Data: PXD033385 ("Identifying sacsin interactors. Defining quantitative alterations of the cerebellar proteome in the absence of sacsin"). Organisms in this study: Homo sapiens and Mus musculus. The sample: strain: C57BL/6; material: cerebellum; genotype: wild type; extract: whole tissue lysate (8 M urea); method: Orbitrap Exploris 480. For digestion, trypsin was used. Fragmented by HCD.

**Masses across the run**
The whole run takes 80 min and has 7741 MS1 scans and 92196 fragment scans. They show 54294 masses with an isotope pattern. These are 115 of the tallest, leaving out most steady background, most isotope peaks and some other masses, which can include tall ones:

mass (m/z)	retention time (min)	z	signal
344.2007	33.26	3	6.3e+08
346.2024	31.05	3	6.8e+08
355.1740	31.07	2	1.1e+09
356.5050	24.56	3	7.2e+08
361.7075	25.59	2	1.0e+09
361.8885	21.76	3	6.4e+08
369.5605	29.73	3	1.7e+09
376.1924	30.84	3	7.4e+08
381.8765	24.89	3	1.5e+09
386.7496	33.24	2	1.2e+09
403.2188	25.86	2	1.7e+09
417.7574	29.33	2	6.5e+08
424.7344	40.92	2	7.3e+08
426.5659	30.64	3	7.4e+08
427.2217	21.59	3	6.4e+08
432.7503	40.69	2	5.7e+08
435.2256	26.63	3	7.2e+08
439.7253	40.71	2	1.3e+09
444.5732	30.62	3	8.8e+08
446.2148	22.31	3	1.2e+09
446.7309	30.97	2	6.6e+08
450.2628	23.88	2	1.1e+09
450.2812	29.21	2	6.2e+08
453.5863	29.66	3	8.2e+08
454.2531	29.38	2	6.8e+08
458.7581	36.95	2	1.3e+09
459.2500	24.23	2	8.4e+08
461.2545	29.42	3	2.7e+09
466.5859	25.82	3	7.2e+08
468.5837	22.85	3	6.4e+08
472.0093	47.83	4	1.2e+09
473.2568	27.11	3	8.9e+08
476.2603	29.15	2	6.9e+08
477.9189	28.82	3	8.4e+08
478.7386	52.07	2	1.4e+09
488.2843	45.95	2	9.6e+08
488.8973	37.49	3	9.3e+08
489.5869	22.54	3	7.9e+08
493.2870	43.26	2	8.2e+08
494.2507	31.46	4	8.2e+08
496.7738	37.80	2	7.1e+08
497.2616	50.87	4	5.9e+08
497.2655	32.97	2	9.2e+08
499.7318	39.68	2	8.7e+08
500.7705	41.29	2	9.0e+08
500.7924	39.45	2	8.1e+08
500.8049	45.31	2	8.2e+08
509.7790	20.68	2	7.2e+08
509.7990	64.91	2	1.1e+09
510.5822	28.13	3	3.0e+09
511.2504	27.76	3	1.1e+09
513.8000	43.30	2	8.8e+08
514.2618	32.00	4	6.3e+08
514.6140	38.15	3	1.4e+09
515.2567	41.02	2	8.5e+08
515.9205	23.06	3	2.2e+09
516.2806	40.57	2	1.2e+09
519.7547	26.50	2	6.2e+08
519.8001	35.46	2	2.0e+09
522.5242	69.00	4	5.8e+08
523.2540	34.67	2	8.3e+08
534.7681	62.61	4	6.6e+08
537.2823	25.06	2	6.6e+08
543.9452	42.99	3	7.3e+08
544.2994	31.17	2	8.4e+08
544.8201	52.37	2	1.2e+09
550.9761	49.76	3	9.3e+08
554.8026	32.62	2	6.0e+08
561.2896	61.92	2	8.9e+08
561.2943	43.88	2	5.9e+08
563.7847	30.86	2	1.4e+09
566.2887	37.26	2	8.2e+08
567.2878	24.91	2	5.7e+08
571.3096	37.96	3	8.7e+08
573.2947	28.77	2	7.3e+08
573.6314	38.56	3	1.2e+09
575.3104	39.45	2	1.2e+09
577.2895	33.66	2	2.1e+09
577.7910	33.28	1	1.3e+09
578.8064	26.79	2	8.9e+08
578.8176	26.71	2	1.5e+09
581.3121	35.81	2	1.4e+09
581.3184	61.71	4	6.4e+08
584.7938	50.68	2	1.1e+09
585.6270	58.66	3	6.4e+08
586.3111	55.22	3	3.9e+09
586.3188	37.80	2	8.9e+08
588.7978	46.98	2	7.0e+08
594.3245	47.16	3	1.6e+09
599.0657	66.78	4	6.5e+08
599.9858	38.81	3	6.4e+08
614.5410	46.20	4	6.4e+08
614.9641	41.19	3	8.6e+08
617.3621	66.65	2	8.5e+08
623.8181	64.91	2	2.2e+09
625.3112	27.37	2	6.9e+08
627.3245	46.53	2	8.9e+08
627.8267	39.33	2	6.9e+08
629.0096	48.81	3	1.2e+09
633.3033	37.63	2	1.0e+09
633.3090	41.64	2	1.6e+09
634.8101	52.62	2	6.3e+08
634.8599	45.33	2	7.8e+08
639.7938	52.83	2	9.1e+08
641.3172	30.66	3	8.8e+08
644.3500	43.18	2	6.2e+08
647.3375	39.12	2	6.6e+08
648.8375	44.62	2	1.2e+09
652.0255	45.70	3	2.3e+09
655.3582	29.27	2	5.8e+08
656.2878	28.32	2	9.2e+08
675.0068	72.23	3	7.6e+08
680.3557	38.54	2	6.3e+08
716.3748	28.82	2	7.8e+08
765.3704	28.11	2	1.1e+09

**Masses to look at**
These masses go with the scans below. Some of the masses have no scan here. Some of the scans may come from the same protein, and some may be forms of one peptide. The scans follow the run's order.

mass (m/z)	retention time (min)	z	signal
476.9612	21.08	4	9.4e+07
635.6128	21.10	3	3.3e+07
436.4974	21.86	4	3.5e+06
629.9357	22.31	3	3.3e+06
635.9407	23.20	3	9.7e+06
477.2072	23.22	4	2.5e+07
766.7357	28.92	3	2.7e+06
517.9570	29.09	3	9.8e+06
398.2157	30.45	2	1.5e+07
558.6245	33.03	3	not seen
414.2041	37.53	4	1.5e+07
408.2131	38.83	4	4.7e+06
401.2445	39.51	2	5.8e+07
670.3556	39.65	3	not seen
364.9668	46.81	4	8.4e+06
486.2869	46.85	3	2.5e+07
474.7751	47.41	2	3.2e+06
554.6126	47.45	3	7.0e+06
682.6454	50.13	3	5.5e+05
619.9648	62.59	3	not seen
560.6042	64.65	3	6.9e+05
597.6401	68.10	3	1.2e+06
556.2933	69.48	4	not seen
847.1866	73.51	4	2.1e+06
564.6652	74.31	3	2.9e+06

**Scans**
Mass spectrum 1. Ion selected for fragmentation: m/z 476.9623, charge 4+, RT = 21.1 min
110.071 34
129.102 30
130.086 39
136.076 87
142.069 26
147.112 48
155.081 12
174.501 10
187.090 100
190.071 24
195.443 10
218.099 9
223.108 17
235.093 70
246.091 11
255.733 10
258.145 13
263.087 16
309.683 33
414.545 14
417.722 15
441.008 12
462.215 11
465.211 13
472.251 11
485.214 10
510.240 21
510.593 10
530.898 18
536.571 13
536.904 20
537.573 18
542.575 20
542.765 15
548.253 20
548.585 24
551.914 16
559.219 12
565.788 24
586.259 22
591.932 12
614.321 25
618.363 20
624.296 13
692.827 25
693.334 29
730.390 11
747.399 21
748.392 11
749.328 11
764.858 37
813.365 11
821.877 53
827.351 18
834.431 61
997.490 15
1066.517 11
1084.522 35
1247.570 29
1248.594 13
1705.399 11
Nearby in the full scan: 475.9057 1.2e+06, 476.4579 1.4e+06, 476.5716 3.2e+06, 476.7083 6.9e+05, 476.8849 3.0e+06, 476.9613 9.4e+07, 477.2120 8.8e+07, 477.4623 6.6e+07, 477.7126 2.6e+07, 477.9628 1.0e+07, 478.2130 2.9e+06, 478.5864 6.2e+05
Annotation:
| m/z | ion |
|---|---|
| 147.112 | y1 |
| 618.363 | y5 |
| 309.683 | y5++ |
| 747.399 | y6 |
| 834.431 | y7 |
| 417.722 | y7++ |
| 997.490 | y8 |
| 1084.522 | y9 |
| 542.765 | y9++ |
| 1247.570 | y10 |
| 624.296 | y10++ |
| 692.827 | y11++ |
| 462.215 | y11+++ |
| 764.858 | y13++ |
| 510.240 | y13+++ |
| 821.877 | y14++ |
| 548.253 | y14+++ |
| 591.932 | y15+++ |
| 263.087 | b2 |
| 129.102 | y1-H2O |
| 130.086 | y1-NH3 |
| 258.145 | y2-H2O |
| 1066.517 | y9-H2O |
| 813.365 | y14-NH3++ |
| 235.093 | a2 |
| 246.091 | int MN |
| 472.251 | int ESRV |
| 110.071 | H immonium |
| 136.076 | Y immonium |
| 548.585 | y14+++ 13C |
| 693.334 | y11++ 13C |
Best hit: MMNGSHYSYSESRVEK
Confidence: very high, 99%
Source protein: Parkinson disease protein 7 homolog (Park7, Q99LX0)

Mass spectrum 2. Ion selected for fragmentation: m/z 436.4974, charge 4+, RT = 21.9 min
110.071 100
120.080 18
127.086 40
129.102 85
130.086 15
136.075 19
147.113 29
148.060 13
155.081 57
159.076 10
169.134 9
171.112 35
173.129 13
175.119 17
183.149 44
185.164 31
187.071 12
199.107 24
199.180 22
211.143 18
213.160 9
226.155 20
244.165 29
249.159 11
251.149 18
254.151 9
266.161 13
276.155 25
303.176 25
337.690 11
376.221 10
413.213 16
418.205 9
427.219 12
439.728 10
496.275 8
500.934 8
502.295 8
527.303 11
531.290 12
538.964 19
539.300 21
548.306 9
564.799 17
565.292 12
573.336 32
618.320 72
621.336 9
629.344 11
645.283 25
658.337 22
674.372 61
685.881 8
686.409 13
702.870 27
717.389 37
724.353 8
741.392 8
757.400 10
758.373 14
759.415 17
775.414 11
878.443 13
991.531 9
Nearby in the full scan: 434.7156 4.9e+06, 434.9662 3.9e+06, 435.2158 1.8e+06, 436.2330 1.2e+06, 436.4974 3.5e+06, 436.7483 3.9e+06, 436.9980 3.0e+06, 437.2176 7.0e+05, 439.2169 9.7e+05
Annotation:
| m/z | ion |
|---|---|
| 148.060 | y1 |
| 276.155 | y2 |
| 413.213 | y3 |
| 741.392 | y6 |
| 878.443 | y7 |
| 439.728 | y7++ |
| 991.531 | y8 |
| 496.275 | y8++ |
| 564.799 | y9++ |
| 621.336 | y10++ |
| 702.870 | y11++ |
| 759.415 | y12++ |
| 538.964 | y13+++ |
| 226.155 | b2 |
| 502.295 | b4 |
| 724.353 | y6-NH3 |
| 110.071 | H immonium |
| 136.075 | Y immonium |
| 539.300 | y13+++ 13C |
Best hit: KPLYLHLHQSLHKE
Confidence: very high, 99%
Source protein: Axin interactor, dorsalization-associated protein (Aida, Q8C4Q6)

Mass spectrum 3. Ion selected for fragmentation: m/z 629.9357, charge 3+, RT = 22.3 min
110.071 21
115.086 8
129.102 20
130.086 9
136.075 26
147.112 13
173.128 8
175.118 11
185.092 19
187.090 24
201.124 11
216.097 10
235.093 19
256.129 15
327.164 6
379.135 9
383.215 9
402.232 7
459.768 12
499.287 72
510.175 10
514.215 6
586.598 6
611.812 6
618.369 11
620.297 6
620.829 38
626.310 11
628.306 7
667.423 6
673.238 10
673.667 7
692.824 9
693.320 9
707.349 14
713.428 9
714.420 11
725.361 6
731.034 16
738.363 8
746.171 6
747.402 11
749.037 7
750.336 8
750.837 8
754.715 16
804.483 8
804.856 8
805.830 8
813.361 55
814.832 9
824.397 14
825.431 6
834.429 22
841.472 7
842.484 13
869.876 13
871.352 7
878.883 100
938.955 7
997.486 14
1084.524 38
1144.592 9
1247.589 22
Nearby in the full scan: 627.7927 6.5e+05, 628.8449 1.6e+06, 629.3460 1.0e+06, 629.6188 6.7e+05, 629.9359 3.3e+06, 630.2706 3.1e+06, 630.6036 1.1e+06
Compared with scan 1, the neutral mass is about 17.03 Da lighter. Recurring here: that scan's y1, y6, y7, y8, y9, y10 and y11++. Moved by the same mass, divided by the ion's charge: that scan's y14++ to 813.361.
Annotation:
| m/z | ion |
|---|---|
| 147.112 | y1 |
| 747.402 | y6 |
| 834.429 | y7 |
| 997.486 | y8 |
| 1084.524 | y9 |
| 1247.589 | y10 |
| 692.824 | y11++ |
| 813.361 | y14++ |
| 878.883 | y15++ |
| 871.352 | b15++ |
| 129.102 | y1-H2O |
| 130.086 | y1-NH3 |
| 804.856 | y14-NH3++ |
| 869.876 | y15-H2O++ |
| 235.093 | a2 |
| 379.135 | int N[-17.0265]GSH |
| 110.071 | H immonium |
| 136.075 | Y immonium |
| 693.320 | y11++ 13C |
Best hit: MMN[-17.0265]GSHYSYSESRVEK
Confidence: moderate, 70%
Source protein: Parkinson disease protein 7 homolog (Park7, Q99LX0), if the peptide is right

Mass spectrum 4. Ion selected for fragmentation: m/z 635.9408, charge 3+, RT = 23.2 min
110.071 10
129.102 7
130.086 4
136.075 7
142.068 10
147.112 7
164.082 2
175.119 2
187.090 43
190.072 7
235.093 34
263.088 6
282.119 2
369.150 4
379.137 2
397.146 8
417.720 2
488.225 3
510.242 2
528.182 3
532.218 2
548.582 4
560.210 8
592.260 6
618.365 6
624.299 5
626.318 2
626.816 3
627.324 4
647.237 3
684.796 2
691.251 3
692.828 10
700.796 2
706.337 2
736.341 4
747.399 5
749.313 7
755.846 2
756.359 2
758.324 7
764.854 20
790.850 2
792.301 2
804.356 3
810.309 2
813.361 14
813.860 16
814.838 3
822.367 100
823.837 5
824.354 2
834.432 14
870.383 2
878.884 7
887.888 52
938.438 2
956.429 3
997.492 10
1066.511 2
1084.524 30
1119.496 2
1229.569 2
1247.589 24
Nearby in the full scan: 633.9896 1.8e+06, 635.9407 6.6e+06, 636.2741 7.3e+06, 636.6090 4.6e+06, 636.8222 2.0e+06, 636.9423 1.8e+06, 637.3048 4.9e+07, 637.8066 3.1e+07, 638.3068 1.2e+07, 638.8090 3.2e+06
Compared with scan 1, this peptide measures about 0.98 Da heavier. Recurring here: that scan's y7++, y8, y9, y10, y10++, y11++, y13++ and y13+++. Shifted by that mass, divided by the ion's charge: that scan's y14++ to 822.367, y14+++ to 548.582, y15+++ to 592.260.
Annotation:
| m/z | ion |
|---|---|
| 147.112 | y1 |
| 747.399 | y6 |
| 834.432 | y7 |
| 417.720 | y7++ |
| 997.492 | y8 |
| 1084.524 | y9 |
| 1247.589 | y10 |
| 624.299 | y10++ |
| 692.828 | y11++ |
| 736.341 | y12++ |
| 764.854 | y13++ |
| 510.242 | y13+++ |
| 822.367 | y14++ |
| 548.582 | y14+++ |
| 887.888 | y15++ |
| 592.260 | y15+++ |
| 263.088 | b2 |
| 129.102 | y1-H2O |
| 130.086 | y1-NH3 |
| 1066.511 | y9-H2O |
| 1229.569 | y10-H2O |
| 755.846 | y13-H2O++ |
| 813.361 | y14-H2O++ |
| 813.860 | y14-NH3++ |
| 878.884 | y15-H2O++ |
| 528.182 | b9-NH3++ |
| 235.093 | a2 |
| 282.119 | int GSH |
| 397.146 | int N[+0.9840]GSH |
| 110.071 | H immonium |
| 136.075 | Y immonium |
Best hit: MMN[+0.9840]GSHYSYSESRVEK
Confidence: very high, 99%
Source protein: Parkinson disease protein 7 homolog (Park7, Q99LX0)

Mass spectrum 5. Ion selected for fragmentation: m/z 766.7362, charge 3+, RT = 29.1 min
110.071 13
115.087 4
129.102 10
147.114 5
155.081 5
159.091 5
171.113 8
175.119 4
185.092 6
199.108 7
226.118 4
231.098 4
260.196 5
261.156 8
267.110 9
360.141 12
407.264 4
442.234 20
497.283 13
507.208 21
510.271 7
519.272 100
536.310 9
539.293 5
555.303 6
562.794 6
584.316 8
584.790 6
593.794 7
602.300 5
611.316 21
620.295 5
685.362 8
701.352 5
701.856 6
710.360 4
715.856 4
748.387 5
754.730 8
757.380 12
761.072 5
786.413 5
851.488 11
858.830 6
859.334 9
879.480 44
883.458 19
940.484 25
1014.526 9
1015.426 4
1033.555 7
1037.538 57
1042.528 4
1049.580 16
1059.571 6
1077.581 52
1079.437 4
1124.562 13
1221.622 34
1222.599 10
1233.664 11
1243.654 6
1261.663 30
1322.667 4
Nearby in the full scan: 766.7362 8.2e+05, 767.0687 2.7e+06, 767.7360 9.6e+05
Annotation:
| m/z | ion |
|---|---|
| 175.119 | y1 |
| 497.283 | y5 |
| 584.316 | y6 |
| 685.362 | y7 |
| 786.413 | y8 |
| 883.458 | y9 |
| 442.234 | y9++ |
| 940.484 | y10 |
| 1037.538 | y11 |
| 519.272 | y11++ |
| 1124.562 | y12 |
| 562.794 | y12++ |
| 1221.622 | y13 |
| 611.316 | y13++ |
| 1322.667 | y14 |
| 710.360 | y15++ |
| 1014.526 | y22++ |
| 555.303 | b6 |
| 879.480 | b10 |
| 1077.581 | b12 |
| 539.293 | b12++ |
| 1261.663 | b14 |
| 510.271 | y11-H2O++ |
| 701.352 | y15-H2O++ |
| 701.856 | y15-NH3++ |
| 748.387 | b9-H2O |
| 1059.571 | b12-H2O |
| 1243.654 | b14-H2O |
| 115.087 | a2 |
| 851.488 | a10 |
| 1049.580 | a12 |
| 1233.664 | a14 |
| 155.081 | int PG |
| 171.113 | int GL |
| 185.092 | int PS |
| 199.108 | int PT |
| 226.118 | int GPA |
Best hit: AAQGARPGGLPTPSPGPTTSPGPAR
Confidence: very high, 99%
Source protein: Tetratricopeptide repeat protein 9B (Ttc9b, Q9D6E4)

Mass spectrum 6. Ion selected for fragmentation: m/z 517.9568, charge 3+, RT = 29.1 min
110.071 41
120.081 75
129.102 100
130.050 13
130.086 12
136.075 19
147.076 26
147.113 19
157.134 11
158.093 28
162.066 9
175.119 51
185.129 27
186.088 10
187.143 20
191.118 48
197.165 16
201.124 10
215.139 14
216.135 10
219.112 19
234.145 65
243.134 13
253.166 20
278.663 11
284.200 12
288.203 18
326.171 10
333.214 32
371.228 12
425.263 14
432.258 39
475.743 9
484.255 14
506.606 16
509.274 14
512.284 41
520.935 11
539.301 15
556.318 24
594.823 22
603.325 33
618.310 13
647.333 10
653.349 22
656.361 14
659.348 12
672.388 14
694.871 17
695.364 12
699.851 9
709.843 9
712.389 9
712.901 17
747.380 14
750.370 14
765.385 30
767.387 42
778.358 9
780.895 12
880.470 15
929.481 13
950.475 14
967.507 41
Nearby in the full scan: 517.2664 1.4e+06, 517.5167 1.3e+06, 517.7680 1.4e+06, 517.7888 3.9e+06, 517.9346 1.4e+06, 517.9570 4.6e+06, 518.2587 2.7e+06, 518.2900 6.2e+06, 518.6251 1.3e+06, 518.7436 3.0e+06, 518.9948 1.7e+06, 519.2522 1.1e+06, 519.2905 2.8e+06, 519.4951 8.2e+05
Annotation:
| m/z | ion |
|---|---|
| 175.119 | y1 |
| 288.203 | y2 |
| 425.263 | y3 |
| 539.301 | y4 |
| 653.349 | y5 |
| 767.387 | y6 |
| 880.470 | y7 |
| 967.507 | y8 |
| 484.255 | y8++ |
| 712.389 | y12++ |
| 371.228 | b3 |
| 672.388 | b6 |
| 158.093 | y1-NH3 |
| 750.370 | y6-NH3 |
| 950.475 | y8-NH3 |
| 475.743 | y8-NH3++ |
| 647.333 | y11-NH3++ |
| 512.284 | p-NH3+++ |
| 110.071 | H immonium |
Best hit: KLETLSLNNNHLR
Confidence: very high, 99%
Source protein: Leucine-rich repeat-containing protein 57 (Lrrc57, Q9D1G5)
Looks chimeric with: LRFADGSIR, 2+, precursor 517.79. Ions: y4 432.258, b5 603.325, b7 747.380, y7 765.385

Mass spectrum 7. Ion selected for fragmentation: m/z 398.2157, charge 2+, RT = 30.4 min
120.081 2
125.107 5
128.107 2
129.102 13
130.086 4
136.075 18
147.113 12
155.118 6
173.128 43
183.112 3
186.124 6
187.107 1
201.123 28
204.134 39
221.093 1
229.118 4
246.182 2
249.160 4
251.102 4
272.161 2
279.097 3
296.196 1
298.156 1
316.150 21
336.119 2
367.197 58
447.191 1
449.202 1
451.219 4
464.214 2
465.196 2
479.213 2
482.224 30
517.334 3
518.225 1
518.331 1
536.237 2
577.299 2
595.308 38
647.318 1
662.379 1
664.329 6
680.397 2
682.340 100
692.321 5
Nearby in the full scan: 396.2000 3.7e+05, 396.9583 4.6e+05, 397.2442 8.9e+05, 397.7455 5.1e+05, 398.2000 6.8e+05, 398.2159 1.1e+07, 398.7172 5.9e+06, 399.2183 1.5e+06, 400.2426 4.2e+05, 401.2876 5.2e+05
Annotation:
| m/z | ion |
|---|---|
| 147.113 | y1 |
| 204.134 | y2 |
| 367.197 | y3 |
| 482.224 | y4 |
| 595.308 | y5 |
| 298.156 | y5++ |
| 682.340 | y6 |
| 201.123 | b2 |
| 129.102 | y1-H2O |
| 130.086 | y1-NH3 |
| 186.124 | y2-H2O |
| 187.107 | y2-NH3 |
| 464.214 | y4-H2O |
| 465.196 | y4-NH3 |
| 577.299 | y5-H2O |
| 664.329 | y6-H2O |
| 183.112 | b2-H2O |
| 296.196 | b3-H2O |
| 173.128 | a2 |
| 221.093 | int YG |
| 229.118 | int LD |
| 251.102 | int DY-CO |
| 279.097 | int DY |
| 316.150 | int SLD |
| 336.119 | int DYG |
| 449.202 | int LDYG |
| 479.213 | int SLDY |
| 136.075 | Y immonium |
Best hit: LSLDYGK
Confidence: very high, 99%
Source protein: Tubulin alpha-8 chain (Tuba8, Q9JJZ2)

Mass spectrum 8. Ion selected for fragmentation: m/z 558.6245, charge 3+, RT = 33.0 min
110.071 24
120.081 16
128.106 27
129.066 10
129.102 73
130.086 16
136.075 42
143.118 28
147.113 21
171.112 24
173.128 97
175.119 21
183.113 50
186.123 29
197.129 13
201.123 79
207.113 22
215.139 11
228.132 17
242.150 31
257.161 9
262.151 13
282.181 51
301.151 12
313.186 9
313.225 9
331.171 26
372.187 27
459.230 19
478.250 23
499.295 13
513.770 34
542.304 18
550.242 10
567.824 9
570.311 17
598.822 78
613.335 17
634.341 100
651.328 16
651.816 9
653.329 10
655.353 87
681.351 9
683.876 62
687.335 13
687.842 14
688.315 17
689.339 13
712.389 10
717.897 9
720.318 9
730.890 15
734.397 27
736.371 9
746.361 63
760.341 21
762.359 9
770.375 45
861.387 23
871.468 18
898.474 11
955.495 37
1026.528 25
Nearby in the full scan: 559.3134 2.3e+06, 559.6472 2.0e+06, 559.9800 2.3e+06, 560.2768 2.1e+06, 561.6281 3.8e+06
Annotation: -
Best hit: unidentified

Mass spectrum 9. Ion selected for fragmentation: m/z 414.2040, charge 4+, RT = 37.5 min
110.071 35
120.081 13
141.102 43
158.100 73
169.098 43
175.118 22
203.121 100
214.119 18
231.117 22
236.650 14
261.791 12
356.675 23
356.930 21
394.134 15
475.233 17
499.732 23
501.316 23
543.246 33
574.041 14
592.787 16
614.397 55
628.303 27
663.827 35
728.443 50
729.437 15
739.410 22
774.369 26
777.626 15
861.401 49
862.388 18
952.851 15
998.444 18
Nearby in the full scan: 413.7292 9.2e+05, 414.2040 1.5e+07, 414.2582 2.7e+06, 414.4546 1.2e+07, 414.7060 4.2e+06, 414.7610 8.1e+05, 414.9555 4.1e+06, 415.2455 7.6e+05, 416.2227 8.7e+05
Annotation:
| m/z | ion |
|---|---|
| 175.118 | y1 |
| 774.369 | y5 |
| 861.401 | y6 |
| 998.444 | y7 |
| 499.732 | y7++ |
| 543.246 | y8++ |
| 592.787 | y9++ |
| 628.303 | y10++ |
| 663.827 | y11++ |
| 475.233 | y12+++ |
| 356.675 | y12++++ |
| 231.117 | b2 |
| 203.121 | a2 |
| 141.102 | int PA-CO |
| 169.098 | int PA |
| 110.071 | H immonium |
| 120.081 | F immonium |
| 356.930 | y12++++ 13C |
Best hit: MVPAAVSHSEFWHR
Confidence: very high, 99%
Source protein: BSD domain-containing protein 1 (Bsdc1, Q80Y55)

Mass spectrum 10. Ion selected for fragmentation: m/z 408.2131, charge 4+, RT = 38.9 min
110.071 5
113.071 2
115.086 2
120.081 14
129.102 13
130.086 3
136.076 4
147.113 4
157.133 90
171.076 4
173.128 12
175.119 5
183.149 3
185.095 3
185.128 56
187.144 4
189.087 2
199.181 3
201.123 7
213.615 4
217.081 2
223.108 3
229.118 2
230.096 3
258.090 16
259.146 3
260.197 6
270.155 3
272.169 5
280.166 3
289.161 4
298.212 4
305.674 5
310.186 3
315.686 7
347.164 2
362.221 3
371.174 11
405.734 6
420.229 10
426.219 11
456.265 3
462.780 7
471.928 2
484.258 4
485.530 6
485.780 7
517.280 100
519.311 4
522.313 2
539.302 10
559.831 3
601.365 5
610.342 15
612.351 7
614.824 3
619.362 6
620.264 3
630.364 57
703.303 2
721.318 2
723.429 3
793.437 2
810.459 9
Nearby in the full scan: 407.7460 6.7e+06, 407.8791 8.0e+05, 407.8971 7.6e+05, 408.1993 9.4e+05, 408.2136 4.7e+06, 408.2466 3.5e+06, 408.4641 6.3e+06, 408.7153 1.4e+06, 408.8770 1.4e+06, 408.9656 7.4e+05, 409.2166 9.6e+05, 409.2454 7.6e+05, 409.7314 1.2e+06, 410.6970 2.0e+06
Annotation:
| m/z | ion |
|---|---|
| 175.119 | y1 |
| 289.161 | y2 |
| 426.219 | y3 |
| 213.615 | y3++ |
| 539.302 | y4 |
| 270.155 | y4++ |
| 610.342 | y5 |
| 305.674 | y5++ |
| 723.429 | y6 |
| 362.221 | y6++ |
| 810.459 | y7 |
| 405.734 | y7++ |
| 614.824 | y11++ |
| 471.928 | y13+++ |
| 217.081 | b2 |
| 721.318 | b7 |
| 793.437 | y7-NH3 |
| 703.303 | b7-H2O |
| 189.087 | a2 |
| 110.071 | H immonium |
| 120.081 | F immonium |
Best hit: TDGKGDFVSLALHNR
Confidence: very high, 99%
Source protein: Agrin (Agrn, A2ASQ1)

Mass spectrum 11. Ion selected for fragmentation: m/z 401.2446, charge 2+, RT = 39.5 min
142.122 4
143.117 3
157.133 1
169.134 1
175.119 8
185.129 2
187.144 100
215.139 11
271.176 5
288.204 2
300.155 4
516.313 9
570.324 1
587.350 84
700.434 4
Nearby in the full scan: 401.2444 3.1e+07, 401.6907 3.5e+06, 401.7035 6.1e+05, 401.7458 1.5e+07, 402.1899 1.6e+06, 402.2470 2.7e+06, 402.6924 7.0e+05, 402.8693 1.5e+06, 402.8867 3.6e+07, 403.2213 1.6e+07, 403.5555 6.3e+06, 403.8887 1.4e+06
Annotation:
| m/z | ion |
|---|---|
| 175.119 | y1 |
| 288.204 | y2 |
| 516.313 | y4 |
| 587.350 | y5 |
| 700.434 | y6 |
| 215.139 | b2 |
| 271.176 | y2-NH3 |
| 570.324 | y5-NH3 |
| 187.144 | a2 |
| 157.133 | int IA-CO |
| 185.129 | int IA |
| 300.155 | int IAD |
Best hit: TIADIIR
Confidence: high, 85%
Source protein: T-complex protein 1 subunit gamma (Cct3, P80318) (or a close relative)

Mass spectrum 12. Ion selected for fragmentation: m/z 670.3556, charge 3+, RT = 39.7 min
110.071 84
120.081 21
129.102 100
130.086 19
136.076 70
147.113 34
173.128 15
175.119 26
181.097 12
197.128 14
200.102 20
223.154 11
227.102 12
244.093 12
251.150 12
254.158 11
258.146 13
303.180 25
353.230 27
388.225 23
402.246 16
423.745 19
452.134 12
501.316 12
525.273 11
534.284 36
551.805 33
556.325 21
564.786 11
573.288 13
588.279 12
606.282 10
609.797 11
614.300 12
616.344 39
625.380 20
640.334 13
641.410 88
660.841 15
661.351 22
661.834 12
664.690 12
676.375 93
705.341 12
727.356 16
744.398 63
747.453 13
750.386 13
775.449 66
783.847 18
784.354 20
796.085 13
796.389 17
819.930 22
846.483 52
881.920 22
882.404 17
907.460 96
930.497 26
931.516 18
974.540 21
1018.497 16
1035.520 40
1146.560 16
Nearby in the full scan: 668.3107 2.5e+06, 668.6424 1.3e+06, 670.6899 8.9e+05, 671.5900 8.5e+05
Annotation:
| m/z | ion |
|---|---|
| 175.119 | y1 |
| 303.180 | y2 |
| 402.246 | y3 |
| 501.316 | y4 |
| 616.344 | y5 |
| 744.398 | y6 |
| 907.460 | y7 |
| 1035.520 | y8 |
| 254.158 | b2 |
| 353.230 | b3 |
| 676.375 | b6 |
| 775.449 | b7 |
| 388.225 | b7++ |
| 846.483 | b8 |
| 423.745 | b8++ |
| 974.540 | b9 |
| 551.805 | b10++ |
| 1018.497 | y8-NH3 |
| 1146.560 | y9-NH3 |
| 573.288 | y9-H2O++ |
| 747.453 | a7 |
| 664.690 | p-NH3+++ |
| 197.128 | int PV |
| 200.102 | int AQ |
| 227.102 | int PE |
| 244.093 | int QD |
| 136.076 | Y immonium |
Best hit: RPVPPEVAQQYQDVVQR
Confidence: very high, 99%
Source protein: Coiled-coil and C2 domain-containing protein 1A (Cc2d1a, Q8K1A6)

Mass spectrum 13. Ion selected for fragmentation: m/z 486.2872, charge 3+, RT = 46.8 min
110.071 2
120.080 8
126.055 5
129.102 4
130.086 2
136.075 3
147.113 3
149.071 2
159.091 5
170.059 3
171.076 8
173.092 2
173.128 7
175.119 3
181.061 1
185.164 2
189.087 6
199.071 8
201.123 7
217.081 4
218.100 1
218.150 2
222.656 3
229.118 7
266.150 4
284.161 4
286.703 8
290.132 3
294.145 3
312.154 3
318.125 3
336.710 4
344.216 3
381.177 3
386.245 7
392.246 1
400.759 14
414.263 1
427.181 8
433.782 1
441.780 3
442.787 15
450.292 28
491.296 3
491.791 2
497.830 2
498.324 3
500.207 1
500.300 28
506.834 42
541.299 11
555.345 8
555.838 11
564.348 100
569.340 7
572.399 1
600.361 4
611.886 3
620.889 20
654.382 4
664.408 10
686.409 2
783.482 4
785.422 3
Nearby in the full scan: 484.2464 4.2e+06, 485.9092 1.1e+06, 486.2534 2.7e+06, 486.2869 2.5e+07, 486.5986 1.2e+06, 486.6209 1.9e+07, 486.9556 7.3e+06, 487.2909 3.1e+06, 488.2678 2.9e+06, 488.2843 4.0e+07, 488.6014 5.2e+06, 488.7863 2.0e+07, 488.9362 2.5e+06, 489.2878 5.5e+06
Annotation:
| m/z | ion |
|---|---|
| 147.113 | y1 |
| 572.399 | y4 |
| 286.703 | y4++ |
| 344.216 | y5++ |
| 400.759 | y6++ |
| 450.292 | y7++ |
| 506.834 | y8++ |
| 564.348 | y9++ |
| 620.889 | y10++ |
| 414.263 | y10+++ |
| 664.408 | y11++ |
| 217.081 | b2 |
| 129.102 | y1-H2O |
| 130.086 | y1-NH3 |
| 783.482 | y6-NH3 |
| 392.246 | y6-NH3++ |
| 441.780 | y7-NH3++ |
| 497.830 | y8-H2O++ |
| 498.324 | y8-NH3++ |
| 555.345 | y9-H2O++ |
| 555.838 | y9-NH3++ |
| 611.886 | y10-H2O++ |
| 199.071 | b2-H2O |
| 312.154 | b3-H2O |
| 427.181 | b4-H2O |
| 189.087 | a2 |
| 173.128 | int SI-CO |
| 201.123 | int SI |
| 229.118 | int ID |
Best hit: ESIDLVLDRIRK
Confidence: very high, 99%
Source protein: Tubulin alpha-8 chain (Tuba8, Q9JJZ2)

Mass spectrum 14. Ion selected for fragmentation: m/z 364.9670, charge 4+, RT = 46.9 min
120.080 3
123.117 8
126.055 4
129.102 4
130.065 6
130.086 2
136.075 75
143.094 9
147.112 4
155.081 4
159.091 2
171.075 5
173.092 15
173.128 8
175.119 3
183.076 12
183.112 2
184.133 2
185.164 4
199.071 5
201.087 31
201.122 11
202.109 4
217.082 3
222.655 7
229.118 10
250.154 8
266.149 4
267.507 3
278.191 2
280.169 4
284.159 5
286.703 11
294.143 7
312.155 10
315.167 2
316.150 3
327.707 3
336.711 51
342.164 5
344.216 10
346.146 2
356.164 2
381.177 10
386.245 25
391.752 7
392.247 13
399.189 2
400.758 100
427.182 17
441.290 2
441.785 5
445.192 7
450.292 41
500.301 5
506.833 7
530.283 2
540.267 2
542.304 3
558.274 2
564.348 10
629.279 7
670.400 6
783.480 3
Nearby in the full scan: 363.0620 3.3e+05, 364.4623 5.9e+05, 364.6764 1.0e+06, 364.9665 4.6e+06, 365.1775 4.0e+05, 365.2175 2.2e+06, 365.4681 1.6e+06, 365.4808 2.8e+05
The same neutral mass as scan 13, at another charge and at about the same time. Shared peaks include that scan's b2, y1, y4++, y5++, y6++, y7++, y8++ and y9++.
Annotation:
| m/z | ion |
|---|---|
| 147.112 | y1 |
| 286.703 | y4++ |
| 344.216 | y5++ |
| 400.758 | y6++ |
| 267.507 | y6+++ |
| 450.292 | y7++ |
| 506.833 | y8++ |
| 564.348 | y9++ |
| 217.082 | b2 |
| 445.192 | b4 |
| 558.274 | b5 |
| 129.102 | y1-H2O |
| 130.086 | y1-NH3 |
| 278.191 | y4-NH3++ |
| 670.400 | y5-NH3 |
| 783.480 | y6-NH3 |
| 391.752 | y6-H2O++ |
| 392.247 | y6-NH3++ |
| 441.290 | y7-H2O++ |
| 199.071 | b2-H2O |
| 312.155 | b3-H2O |
| 427.182 | b4-H2O |
| 540.267 | b5-H2O |
| 530.283 | a5 |
| 173.128 | int SI-CO |
| 183.112 | int SI-H2O |
| 201.122 | int SI |
| 229.118 | int ID |
| 316.150 | int SID |
Best hit: ESIDLVLDRIRK
Confidence: very high, 99%
Source protein: Tubulin alpha-8 chain (Tuba8, Q9JJZ2)

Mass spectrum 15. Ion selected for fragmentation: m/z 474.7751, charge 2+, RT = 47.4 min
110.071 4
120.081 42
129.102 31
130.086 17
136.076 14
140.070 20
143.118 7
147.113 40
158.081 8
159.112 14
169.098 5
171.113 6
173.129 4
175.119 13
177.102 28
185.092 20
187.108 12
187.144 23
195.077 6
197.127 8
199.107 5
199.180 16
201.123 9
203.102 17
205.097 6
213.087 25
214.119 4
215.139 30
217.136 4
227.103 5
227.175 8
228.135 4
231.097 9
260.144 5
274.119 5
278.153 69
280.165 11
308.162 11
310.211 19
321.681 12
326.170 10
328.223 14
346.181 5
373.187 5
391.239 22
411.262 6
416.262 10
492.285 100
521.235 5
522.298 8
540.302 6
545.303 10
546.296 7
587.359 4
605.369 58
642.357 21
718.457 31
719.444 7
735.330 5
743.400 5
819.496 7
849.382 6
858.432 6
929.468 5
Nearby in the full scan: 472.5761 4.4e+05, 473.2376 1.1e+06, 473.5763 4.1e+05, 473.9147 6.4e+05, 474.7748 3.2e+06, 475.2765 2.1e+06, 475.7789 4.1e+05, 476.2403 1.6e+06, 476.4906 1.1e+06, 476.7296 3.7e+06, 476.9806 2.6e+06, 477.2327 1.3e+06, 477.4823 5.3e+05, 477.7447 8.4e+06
Annotation:
| m/z | ion |
|---|---|
| 147.113 | y1 |
| 278.153 | y2 |
| 391.239 | y3 |
| 492.285 | y4 |
| 605.369 | y5 |
| 718.457 | y6 |
| 819.496 | y7 |
| 231.097 | b2 |
| 129.102 | y1-H2O |
| 130.086 | y1-NH3 |
| 260.144 | y2-H2O |
| 587.359 | y5-H2O |
| 213.087 | b2-H2O |
| 326.170 | b3-H2O |
| 540.302 | b5-H2O |
| 203.102 | a2 |
| 187.144 | int TL-CO |
| 197.127 | int TL-H2O |
| 199.180 | int LI-CO |
| 215.139 | int TL |
| 227.175 | int LI |
| 310.211 | int TLI-H2O |
| 328.223 | int TLI |
| 346.181 | int TIM |
Best hit: ETLITIMK
Confidence: very high, 99%
Source protein: Secretogranin-3 (Scg3, P47867)
Looks chimeric with: GFSVVADTPELQR, 3+, precursor 473.58. Ions: y1 175.119, b2 205.097, y3 416.262, y4 545.303, y5 642.357, y6 743.400, y7 858.432, y8 929.468

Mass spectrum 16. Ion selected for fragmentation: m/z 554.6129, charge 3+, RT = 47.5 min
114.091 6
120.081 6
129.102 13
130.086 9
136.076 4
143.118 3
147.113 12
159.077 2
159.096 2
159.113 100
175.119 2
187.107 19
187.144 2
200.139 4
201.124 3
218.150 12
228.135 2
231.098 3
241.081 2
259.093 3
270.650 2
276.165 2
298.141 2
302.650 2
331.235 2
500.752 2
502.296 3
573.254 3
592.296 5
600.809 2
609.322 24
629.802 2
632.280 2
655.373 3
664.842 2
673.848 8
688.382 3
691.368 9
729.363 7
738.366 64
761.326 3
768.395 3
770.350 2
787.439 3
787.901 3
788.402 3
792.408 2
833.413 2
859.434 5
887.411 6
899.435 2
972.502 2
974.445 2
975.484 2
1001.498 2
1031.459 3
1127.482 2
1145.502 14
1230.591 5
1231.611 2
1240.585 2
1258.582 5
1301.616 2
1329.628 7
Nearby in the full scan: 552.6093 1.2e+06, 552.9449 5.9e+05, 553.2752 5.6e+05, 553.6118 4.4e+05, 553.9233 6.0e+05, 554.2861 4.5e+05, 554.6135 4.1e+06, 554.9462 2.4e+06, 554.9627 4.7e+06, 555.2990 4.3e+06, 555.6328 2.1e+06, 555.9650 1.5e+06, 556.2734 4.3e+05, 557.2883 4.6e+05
Annotation:
| m/z | ion |
|---|---|
| 147.113 | y1 |
| 218.150 | y2 |
| 331.235 | y3 |
| 502.296 | y5 |
| 688.382 | y6 |
| 609.322 | y10++ |
| 673.848 | y11++ |
| 738.366 | y12++ |
| 787.901 | y13++ |
| 187.107 | b2 |
| 974.445 | b8 |
| 129.102 | y1-H2O |
| 130.086 | y1-NH3 |
| 200.139 | y2-H2O |
| 201.124 | y2-NH3 |
| 600.809 | y10-NH3++ |
| 664.842 | y11-H2O++ |
| 729.363 | y12-H2O++ |
| 298.141 | b3-H2O |
| 159.113 | a2 |
| 228.135 | int NI |
| 231.098 | int EE-CO |
| 241.081 | int EE-H2O |
| 259.093 | int EE |
| 120.081 | F immonium |
| 788.402 | y13++ 13C |
Best hit: SVEEPREFWGNIAK
Confidence: very high, 99%
Source protein: Acetyl-coenzyme A synthetase, cytoplasmic (Acss2, Q9QXG4)

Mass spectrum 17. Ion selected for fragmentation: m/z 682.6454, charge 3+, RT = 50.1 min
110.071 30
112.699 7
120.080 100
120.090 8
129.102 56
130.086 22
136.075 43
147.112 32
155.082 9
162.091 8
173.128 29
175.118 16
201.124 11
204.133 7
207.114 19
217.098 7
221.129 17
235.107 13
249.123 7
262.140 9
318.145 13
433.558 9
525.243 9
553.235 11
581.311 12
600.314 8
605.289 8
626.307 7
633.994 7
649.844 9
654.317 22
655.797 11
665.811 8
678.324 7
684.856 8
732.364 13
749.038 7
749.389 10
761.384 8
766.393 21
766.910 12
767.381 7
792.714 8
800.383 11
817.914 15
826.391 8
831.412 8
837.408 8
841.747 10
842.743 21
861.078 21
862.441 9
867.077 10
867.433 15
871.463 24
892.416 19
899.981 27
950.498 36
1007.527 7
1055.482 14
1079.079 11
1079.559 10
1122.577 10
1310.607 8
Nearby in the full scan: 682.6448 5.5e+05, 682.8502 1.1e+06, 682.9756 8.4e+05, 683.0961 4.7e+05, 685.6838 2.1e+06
Annotation:
| m/z | ion |
|---|---|
| 147.112 | y1 |
| 262.140 | y2 |
| 732.364 | y6 |
| 892.416 | y7 |
| 1055.482 | y8 |
| 1310.607 | y11 |
| 655.797 | y11++ |
| 605.289 | b5 |
| 129.102 | y1-H2O |
| 130.086 | y1-NH3 |
| 120.080 | F immonium |
| 136.075 | Y immonium |
Best hit: FKDDVMPGTYC[+57.0215]EIDLDK
Confidence: high, 90%
Source protein: Transmembrane 9 superfamily member 3 (Tm9sf3, Q9ET30)

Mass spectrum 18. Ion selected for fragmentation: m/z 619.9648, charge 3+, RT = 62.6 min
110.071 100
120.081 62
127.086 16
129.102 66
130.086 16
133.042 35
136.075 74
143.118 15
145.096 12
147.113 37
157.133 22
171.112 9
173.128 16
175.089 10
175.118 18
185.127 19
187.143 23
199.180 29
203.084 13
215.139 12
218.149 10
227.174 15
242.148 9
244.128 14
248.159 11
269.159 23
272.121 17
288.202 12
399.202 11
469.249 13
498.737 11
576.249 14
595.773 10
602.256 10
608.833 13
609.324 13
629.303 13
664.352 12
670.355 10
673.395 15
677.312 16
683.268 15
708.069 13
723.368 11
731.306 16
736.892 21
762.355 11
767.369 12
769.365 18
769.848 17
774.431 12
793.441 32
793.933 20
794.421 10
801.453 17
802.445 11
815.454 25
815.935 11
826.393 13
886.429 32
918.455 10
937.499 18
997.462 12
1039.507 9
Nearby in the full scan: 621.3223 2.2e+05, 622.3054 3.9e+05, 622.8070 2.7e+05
Annotation:
| m/z | ion |
|---|---|
| 147.113 | y1 |
| 248.159 | y2 |
| 609.324 | y5 |
| 723.368 | y6 |
| 886.429 | y7 |
| 731.306 | b7 |
| 129.102 | y1-H2O |
| 130.086 | y1-NH3 |
| 997.462 | y8-NH3 |
| 498.737 | y8-H2O++ |
| 629.303 | y10-NH3++ |
| 826.393 | b8-H2O |
| 145.096 | a2 |
| 399.202 | int PGPF |
| 120.081 | F immonium |
| 133.042 | C(cam) immonium |
| 136.075 | Y immonium |
Best hit: TAC[+57.0215]PGPFLQYNFDVTK
Confidence: high, 90%
Source protein: Acetyl-coenzyme A synthetase, cytoplasmic (Acss2, Q9QXG4)

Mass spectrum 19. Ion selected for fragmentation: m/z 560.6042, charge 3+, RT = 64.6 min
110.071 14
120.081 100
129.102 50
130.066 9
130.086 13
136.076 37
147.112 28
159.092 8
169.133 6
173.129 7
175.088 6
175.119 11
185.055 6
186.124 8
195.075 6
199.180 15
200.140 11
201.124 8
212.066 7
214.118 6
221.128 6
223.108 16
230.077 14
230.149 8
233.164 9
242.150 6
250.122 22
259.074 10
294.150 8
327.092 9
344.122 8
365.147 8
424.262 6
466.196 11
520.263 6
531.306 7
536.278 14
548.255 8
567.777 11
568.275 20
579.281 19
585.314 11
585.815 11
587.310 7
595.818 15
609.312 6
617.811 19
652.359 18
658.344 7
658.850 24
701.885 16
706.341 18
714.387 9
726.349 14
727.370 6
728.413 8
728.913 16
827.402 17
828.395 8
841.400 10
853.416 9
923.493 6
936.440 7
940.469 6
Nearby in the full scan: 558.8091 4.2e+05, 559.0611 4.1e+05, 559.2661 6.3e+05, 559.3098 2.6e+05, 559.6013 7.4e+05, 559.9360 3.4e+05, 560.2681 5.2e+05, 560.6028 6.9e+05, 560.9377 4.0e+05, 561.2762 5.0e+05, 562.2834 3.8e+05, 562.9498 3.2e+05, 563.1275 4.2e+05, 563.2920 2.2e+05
Annotation:
| m/z | ion |
|---|---|
| 147.112 | y1 |
| 250.122 | y2 |
| 365.147 | y3 |
| 466.196 | y4 |
| 579.281 | y5 |
| 726.349 | y6 |
| 827.402 | y7 |
| 706.341 | b6 |
| 853.416 | b7 |
| 129.102 | y1-H2O |
| 130.086 | y1-NH3 |
| 936.440 | b8-H2O |
| 120.081 | F immonium |
| 136.076 | Y immonium |
Best hit: KIGDEYFTFITDCK
Confidence: very high, 99%
Source protein: T-complex protein 1 subunit gamma (Cct3, P80318)

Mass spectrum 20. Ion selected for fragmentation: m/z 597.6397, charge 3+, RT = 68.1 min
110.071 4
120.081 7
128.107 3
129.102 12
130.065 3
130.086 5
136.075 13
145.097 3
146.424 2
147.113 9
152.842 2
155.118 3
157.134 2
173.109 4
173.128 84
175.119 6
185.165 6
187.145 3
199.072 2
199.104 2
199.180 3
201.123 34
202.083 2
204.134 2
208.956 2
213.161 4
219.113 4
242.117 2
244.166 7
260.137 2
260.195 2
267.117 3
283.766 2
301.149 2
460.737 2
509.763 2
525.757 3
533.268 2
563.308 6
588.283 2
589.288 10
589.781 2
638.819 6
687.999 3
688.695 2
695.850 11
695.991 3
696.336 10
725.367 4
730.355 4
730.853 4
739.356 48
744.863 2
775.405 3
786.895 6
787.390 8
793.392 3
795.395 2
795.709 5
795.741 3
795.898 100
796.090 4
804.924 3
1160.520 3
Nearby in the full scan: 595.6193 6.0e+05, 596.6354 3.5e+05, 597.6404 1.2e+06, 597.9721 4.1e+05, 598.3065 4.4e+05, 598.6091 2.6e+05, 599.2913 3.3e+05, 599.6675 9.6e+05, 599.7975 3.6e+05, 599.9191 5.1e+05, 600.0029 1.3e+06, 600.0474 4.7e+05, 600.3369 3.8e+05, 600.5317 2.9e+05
Annotation:
| m/z | ion |
|---|---|
| 175.119 | y1 |
| 563.308 | y4 |
| 460.737 | y7++ |
| 589.288 | y9++ |
| 638.819 | y10++ |
| 739.356 | y12++ |
| 795.898 | y13++ |
| 201.123 | b2 |
| 730.355 | y12-H2O++ |
| 786.895 | y13-H2O++ |
| 787.390 | y13-NH3++ |
| 173.128 | a2 |
| 185.165 | int VL-CO |
| 202.083 | int SN |
| 213.161 | int VL |
| 301.149 | int SNV |
| 730.853 | y12-H2O++ 13C |
Best hit: TVLSNVQEELDRMTR
Confidence: very high, 99%
Source protein: Cytoplasmic dynein 1 light intermediate chain 2 (Dync1li2, Q6PDL0)

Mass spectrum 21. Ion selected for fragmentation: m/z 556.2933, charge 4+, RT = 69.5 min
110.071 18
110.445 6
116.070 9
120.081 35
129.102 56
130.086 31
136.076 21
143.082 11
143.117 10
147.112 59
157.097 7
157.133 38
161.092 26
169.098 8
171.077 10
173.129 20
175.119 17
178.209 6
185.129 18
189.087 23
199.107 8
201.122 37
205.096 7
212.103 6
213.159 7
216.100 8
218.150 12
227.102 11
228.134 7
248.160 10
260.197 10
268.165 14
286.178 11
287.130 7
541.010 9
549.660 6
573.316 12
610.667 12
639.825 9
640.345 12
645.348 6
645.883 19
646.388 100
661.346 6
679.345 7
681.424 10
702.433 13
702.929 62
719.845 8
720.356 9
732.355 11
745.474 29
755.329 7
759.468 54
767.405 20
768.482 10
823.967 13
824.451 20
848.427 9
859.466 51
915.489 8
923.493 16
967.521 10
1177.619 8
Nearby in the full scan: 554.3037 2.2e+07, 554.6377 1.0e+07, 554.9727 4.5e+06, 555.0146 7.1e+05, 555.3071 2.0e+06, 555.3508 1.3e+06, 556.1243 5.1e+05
Annotation:
| m/z | ion |
|---|---|
| 175.119 | y1 |
| 732.355 | y5 |
| 767.405 | y12++ |
| 823.967 | y13++ |
| 859.466 | y14++ |
| 573.316 | y14+++ |
| 923.493 | y15++ |
| 189.087 | b2 |
| 171.077 | b2-H2O |
| 161.092 | a2 |
| 110.071 | H immonium |
| 120.081 | F immonium |
Best hit: TSTSQAIFRLQSGIC[+57.0215]HLFR
Confidence: high, 90%
Source protein: Aspartate--tRNA ligase, cytoplasmic (Dars1, Q922B2)

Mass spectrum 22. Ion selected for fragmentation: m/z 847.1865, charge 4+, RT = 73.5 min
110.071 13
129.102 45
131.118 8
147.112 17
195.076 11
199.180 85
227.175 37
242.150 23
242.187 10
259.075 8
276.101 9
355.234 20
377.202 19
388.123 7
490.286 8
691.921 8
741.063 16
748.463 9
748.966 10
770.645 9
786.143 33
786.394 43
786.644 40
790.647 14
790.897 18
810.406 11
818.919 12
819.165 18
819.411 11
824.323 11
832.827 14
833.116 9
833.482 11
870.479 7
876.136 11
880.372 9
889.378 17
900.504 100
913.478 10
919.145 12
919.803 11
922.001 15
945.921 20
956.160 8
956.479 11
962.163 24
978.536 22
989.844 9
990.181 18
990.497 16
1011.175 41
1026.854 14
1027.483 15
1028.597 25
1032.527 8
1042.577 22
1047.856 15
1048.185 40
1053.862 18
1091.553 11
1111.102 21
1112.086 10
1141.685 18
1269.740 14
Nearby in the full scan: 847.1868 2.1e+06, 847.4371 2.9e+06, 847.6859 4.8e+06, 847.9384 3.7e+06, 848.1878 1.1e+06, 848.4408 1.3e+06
Annotation:
| m/z | ion |
|---|---|
| 147.112 | y1 |
| 377.202 | y3 |
| 490.286 | y4 |
| 900.504 | y8 |
| 1028.597 | y9 |
| 1141.685 | y10 |
| 1269.740 | y11 |
| 691.921 | y12++ |
| 748.463 | y13++ |
| 870.479 | y15++ |
| 922.001 | y16++ |
| 978.536 | y17++ |
| 1042.577 | y18++ |
| 1111.102 | y19++ |
| 741.063 | y19+++ |
| 833.116 | y21+++ |
| 876.136 | y22+++ |
| 919.145 | y23+++ |
| 962.163 | y24+++ |
| 1011.175 | y25+++ |
| 1053.862 | y26+++ |
| 790.647 | y26++++ |
| 1091.553 | y27+++ |
| 818.919 | y27++++ |
| 227.175 | b2 |
| 355.234 | b3 |
| 945.921 | b15++ |
| 129.102 | y1-H2O |
| 913.478 | y16-NH3++ |
| 199.180 | a2 |
| 242.150 | int LQ |
| 242.187 | int LK |
| 276.101 | int QM[+15.9949] |
| 110.071 | H immonium |
| 748.966 | y13++ 13C |
| 790.897 | y26++++ 13C |
| 819.165 | y27++++ 13C |
| 819.411 | y27++++ 13C2 |
Best hit: ILQM[+15.9949]EEEYIHQLCEDIIQLKPDVVITEK
Confidence: high, 95%
Source protein: T-complex protein 1 subunit gamma (Cct3, P80318)

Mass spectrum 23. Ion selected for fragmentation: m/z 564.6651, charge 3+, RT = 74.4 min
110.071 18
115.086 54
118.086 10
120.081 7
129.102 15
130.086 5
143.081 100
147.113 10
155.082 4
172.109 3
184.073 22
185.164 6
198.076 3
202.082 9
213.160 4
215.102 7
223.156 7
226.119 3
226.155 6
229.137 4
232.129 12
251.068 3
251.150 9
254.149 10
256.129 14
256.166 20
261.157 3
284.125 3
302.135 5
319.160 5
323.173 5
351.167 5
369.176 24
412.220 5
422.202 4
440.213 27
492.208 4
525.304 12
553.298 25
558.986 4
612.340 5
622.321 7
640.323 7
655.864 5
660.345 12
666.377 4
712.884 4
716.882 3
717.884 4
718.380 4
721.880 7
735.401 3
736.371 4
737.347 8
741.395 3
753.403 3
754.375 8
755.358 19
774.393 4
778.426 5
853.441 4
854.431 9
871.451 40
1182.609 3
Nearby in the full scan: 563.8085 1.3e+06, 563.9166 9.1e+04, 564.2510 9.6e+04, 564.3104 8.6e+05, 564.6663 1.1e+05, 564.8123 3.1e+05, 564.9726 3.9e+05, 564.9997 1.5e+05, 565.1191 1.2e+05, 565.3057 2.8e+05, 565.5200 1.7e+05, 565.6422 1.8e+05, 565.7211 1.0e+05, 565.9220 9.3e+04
Annotation:
| m/z | ion |
|---|---|
| 147.113 | y1 |
| 612.340 | y11++ |
| 655.864 | y12++ |
| 712.884 | y13++ |
| 129.102 | y1-H2O |
| 130.086 | y1-NH3 |
| 558.986 | p-NH3+++ |
| 110.071 | H immonium |
Best hit: [+210.1984]-GNSALRAHVETAQK
Confidence: low, 40%
Source protein: Leucine-rich repeat-containing protein 57 (Lrrc57, Q9D1G5), if the peptide is right

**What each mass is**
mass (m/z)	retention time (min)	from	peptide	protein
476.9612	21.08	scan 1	MMNGSHYSYSESRVEK	Park7
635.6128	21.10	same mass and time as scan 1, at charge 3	MMNGSHYSYSESRVEK	Park7
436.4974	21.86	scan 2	KPLYLHLHQSLHKE	Aida
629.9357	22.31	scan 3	MMN[-17.0265]GSHYSYSESRVEK (uncertain)	Park7, if the peptide is right
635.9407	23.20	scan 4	MMN[+0.9840]GSHYSYSESRVEK	Park7
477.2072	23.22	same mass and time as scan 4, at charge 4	MMN[+0.9840]GSHYSYSESRVEK	Park7
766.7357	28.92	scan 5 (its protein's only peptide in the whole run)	AAQGARPGGLPTPSPGPTTSPGPAR	Ttc9b (rests on one peptide)
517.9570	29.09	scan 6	KLETLSLNNNHLR	Lrrc57
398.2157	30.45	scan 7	LSLDYGK	Tuba8
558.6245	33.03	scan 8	no label	-
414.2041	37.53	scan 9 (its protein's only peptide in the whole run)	MVPAAVSHSEFWHR	Bsdc1 (rests on one peptide)
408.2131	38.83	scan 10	TDGKGDFVSLALHNR	Agrn
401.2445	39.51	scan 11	TIADIIR	Cct3 (or a close relative)
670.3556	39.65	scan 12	RPVPPEVAQQYQDVVQR	Cc2d1a
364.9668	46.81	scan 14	ESIDLVLDRIRK	Tuba8
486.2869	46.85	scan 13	ESIDLVLDRIRK	Tuba8
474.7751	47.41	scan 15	ETLITIMK	Scg3
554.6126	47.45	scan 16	SVEEPREFWGNIAK	Acss2
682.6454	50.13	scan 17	FKDDVMPGTYC[+57.0215]EIDLDK	Tm9sf3
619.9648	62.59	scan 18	TAC[+57.0215]PGPFLQYNFDVTK	Acss2
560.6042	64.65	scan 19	KIGDEYFTFITDCK	Cct3
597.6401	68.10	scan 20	TVLSNVQEELDRMTR	Dync1li2
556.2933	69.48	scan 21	TSTSQAIFRLQSGIC[+57.0215]HLFR	Dars1
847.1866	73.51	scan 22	ILQM[+15.9949]EEEYIHQLCEDIIQLKPDVVITEK	Cct3
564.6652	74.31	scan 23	[+210.1984]-GNSALRAHVETAQK (only a guess)	Lrrc57, if the peptide is right

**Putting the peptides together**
- Scans 7, 13 and 14: 2 peptides of Tubulin alpha-8 chain (Tuba8, Q9JJZ2). These scans cover residues 113-124 and 157-163 of its 449 residues.
- Scans 11, 19 and 22: 3 peptides of T-complex protein 1 subunit gamma (Cct3, P80318). These scans cover residues 32-38, 267-294 and 354-367 of its 545 residues. 1 of the peptides could also come from a close relative.
- Scans 16 and 18: 2 peptides of Acetyl-coenzyme A synthetase, cytoplasmic (Acss2, Q9QXG4). These scans cover residues 54-67 and 73-88 of its 701 residues.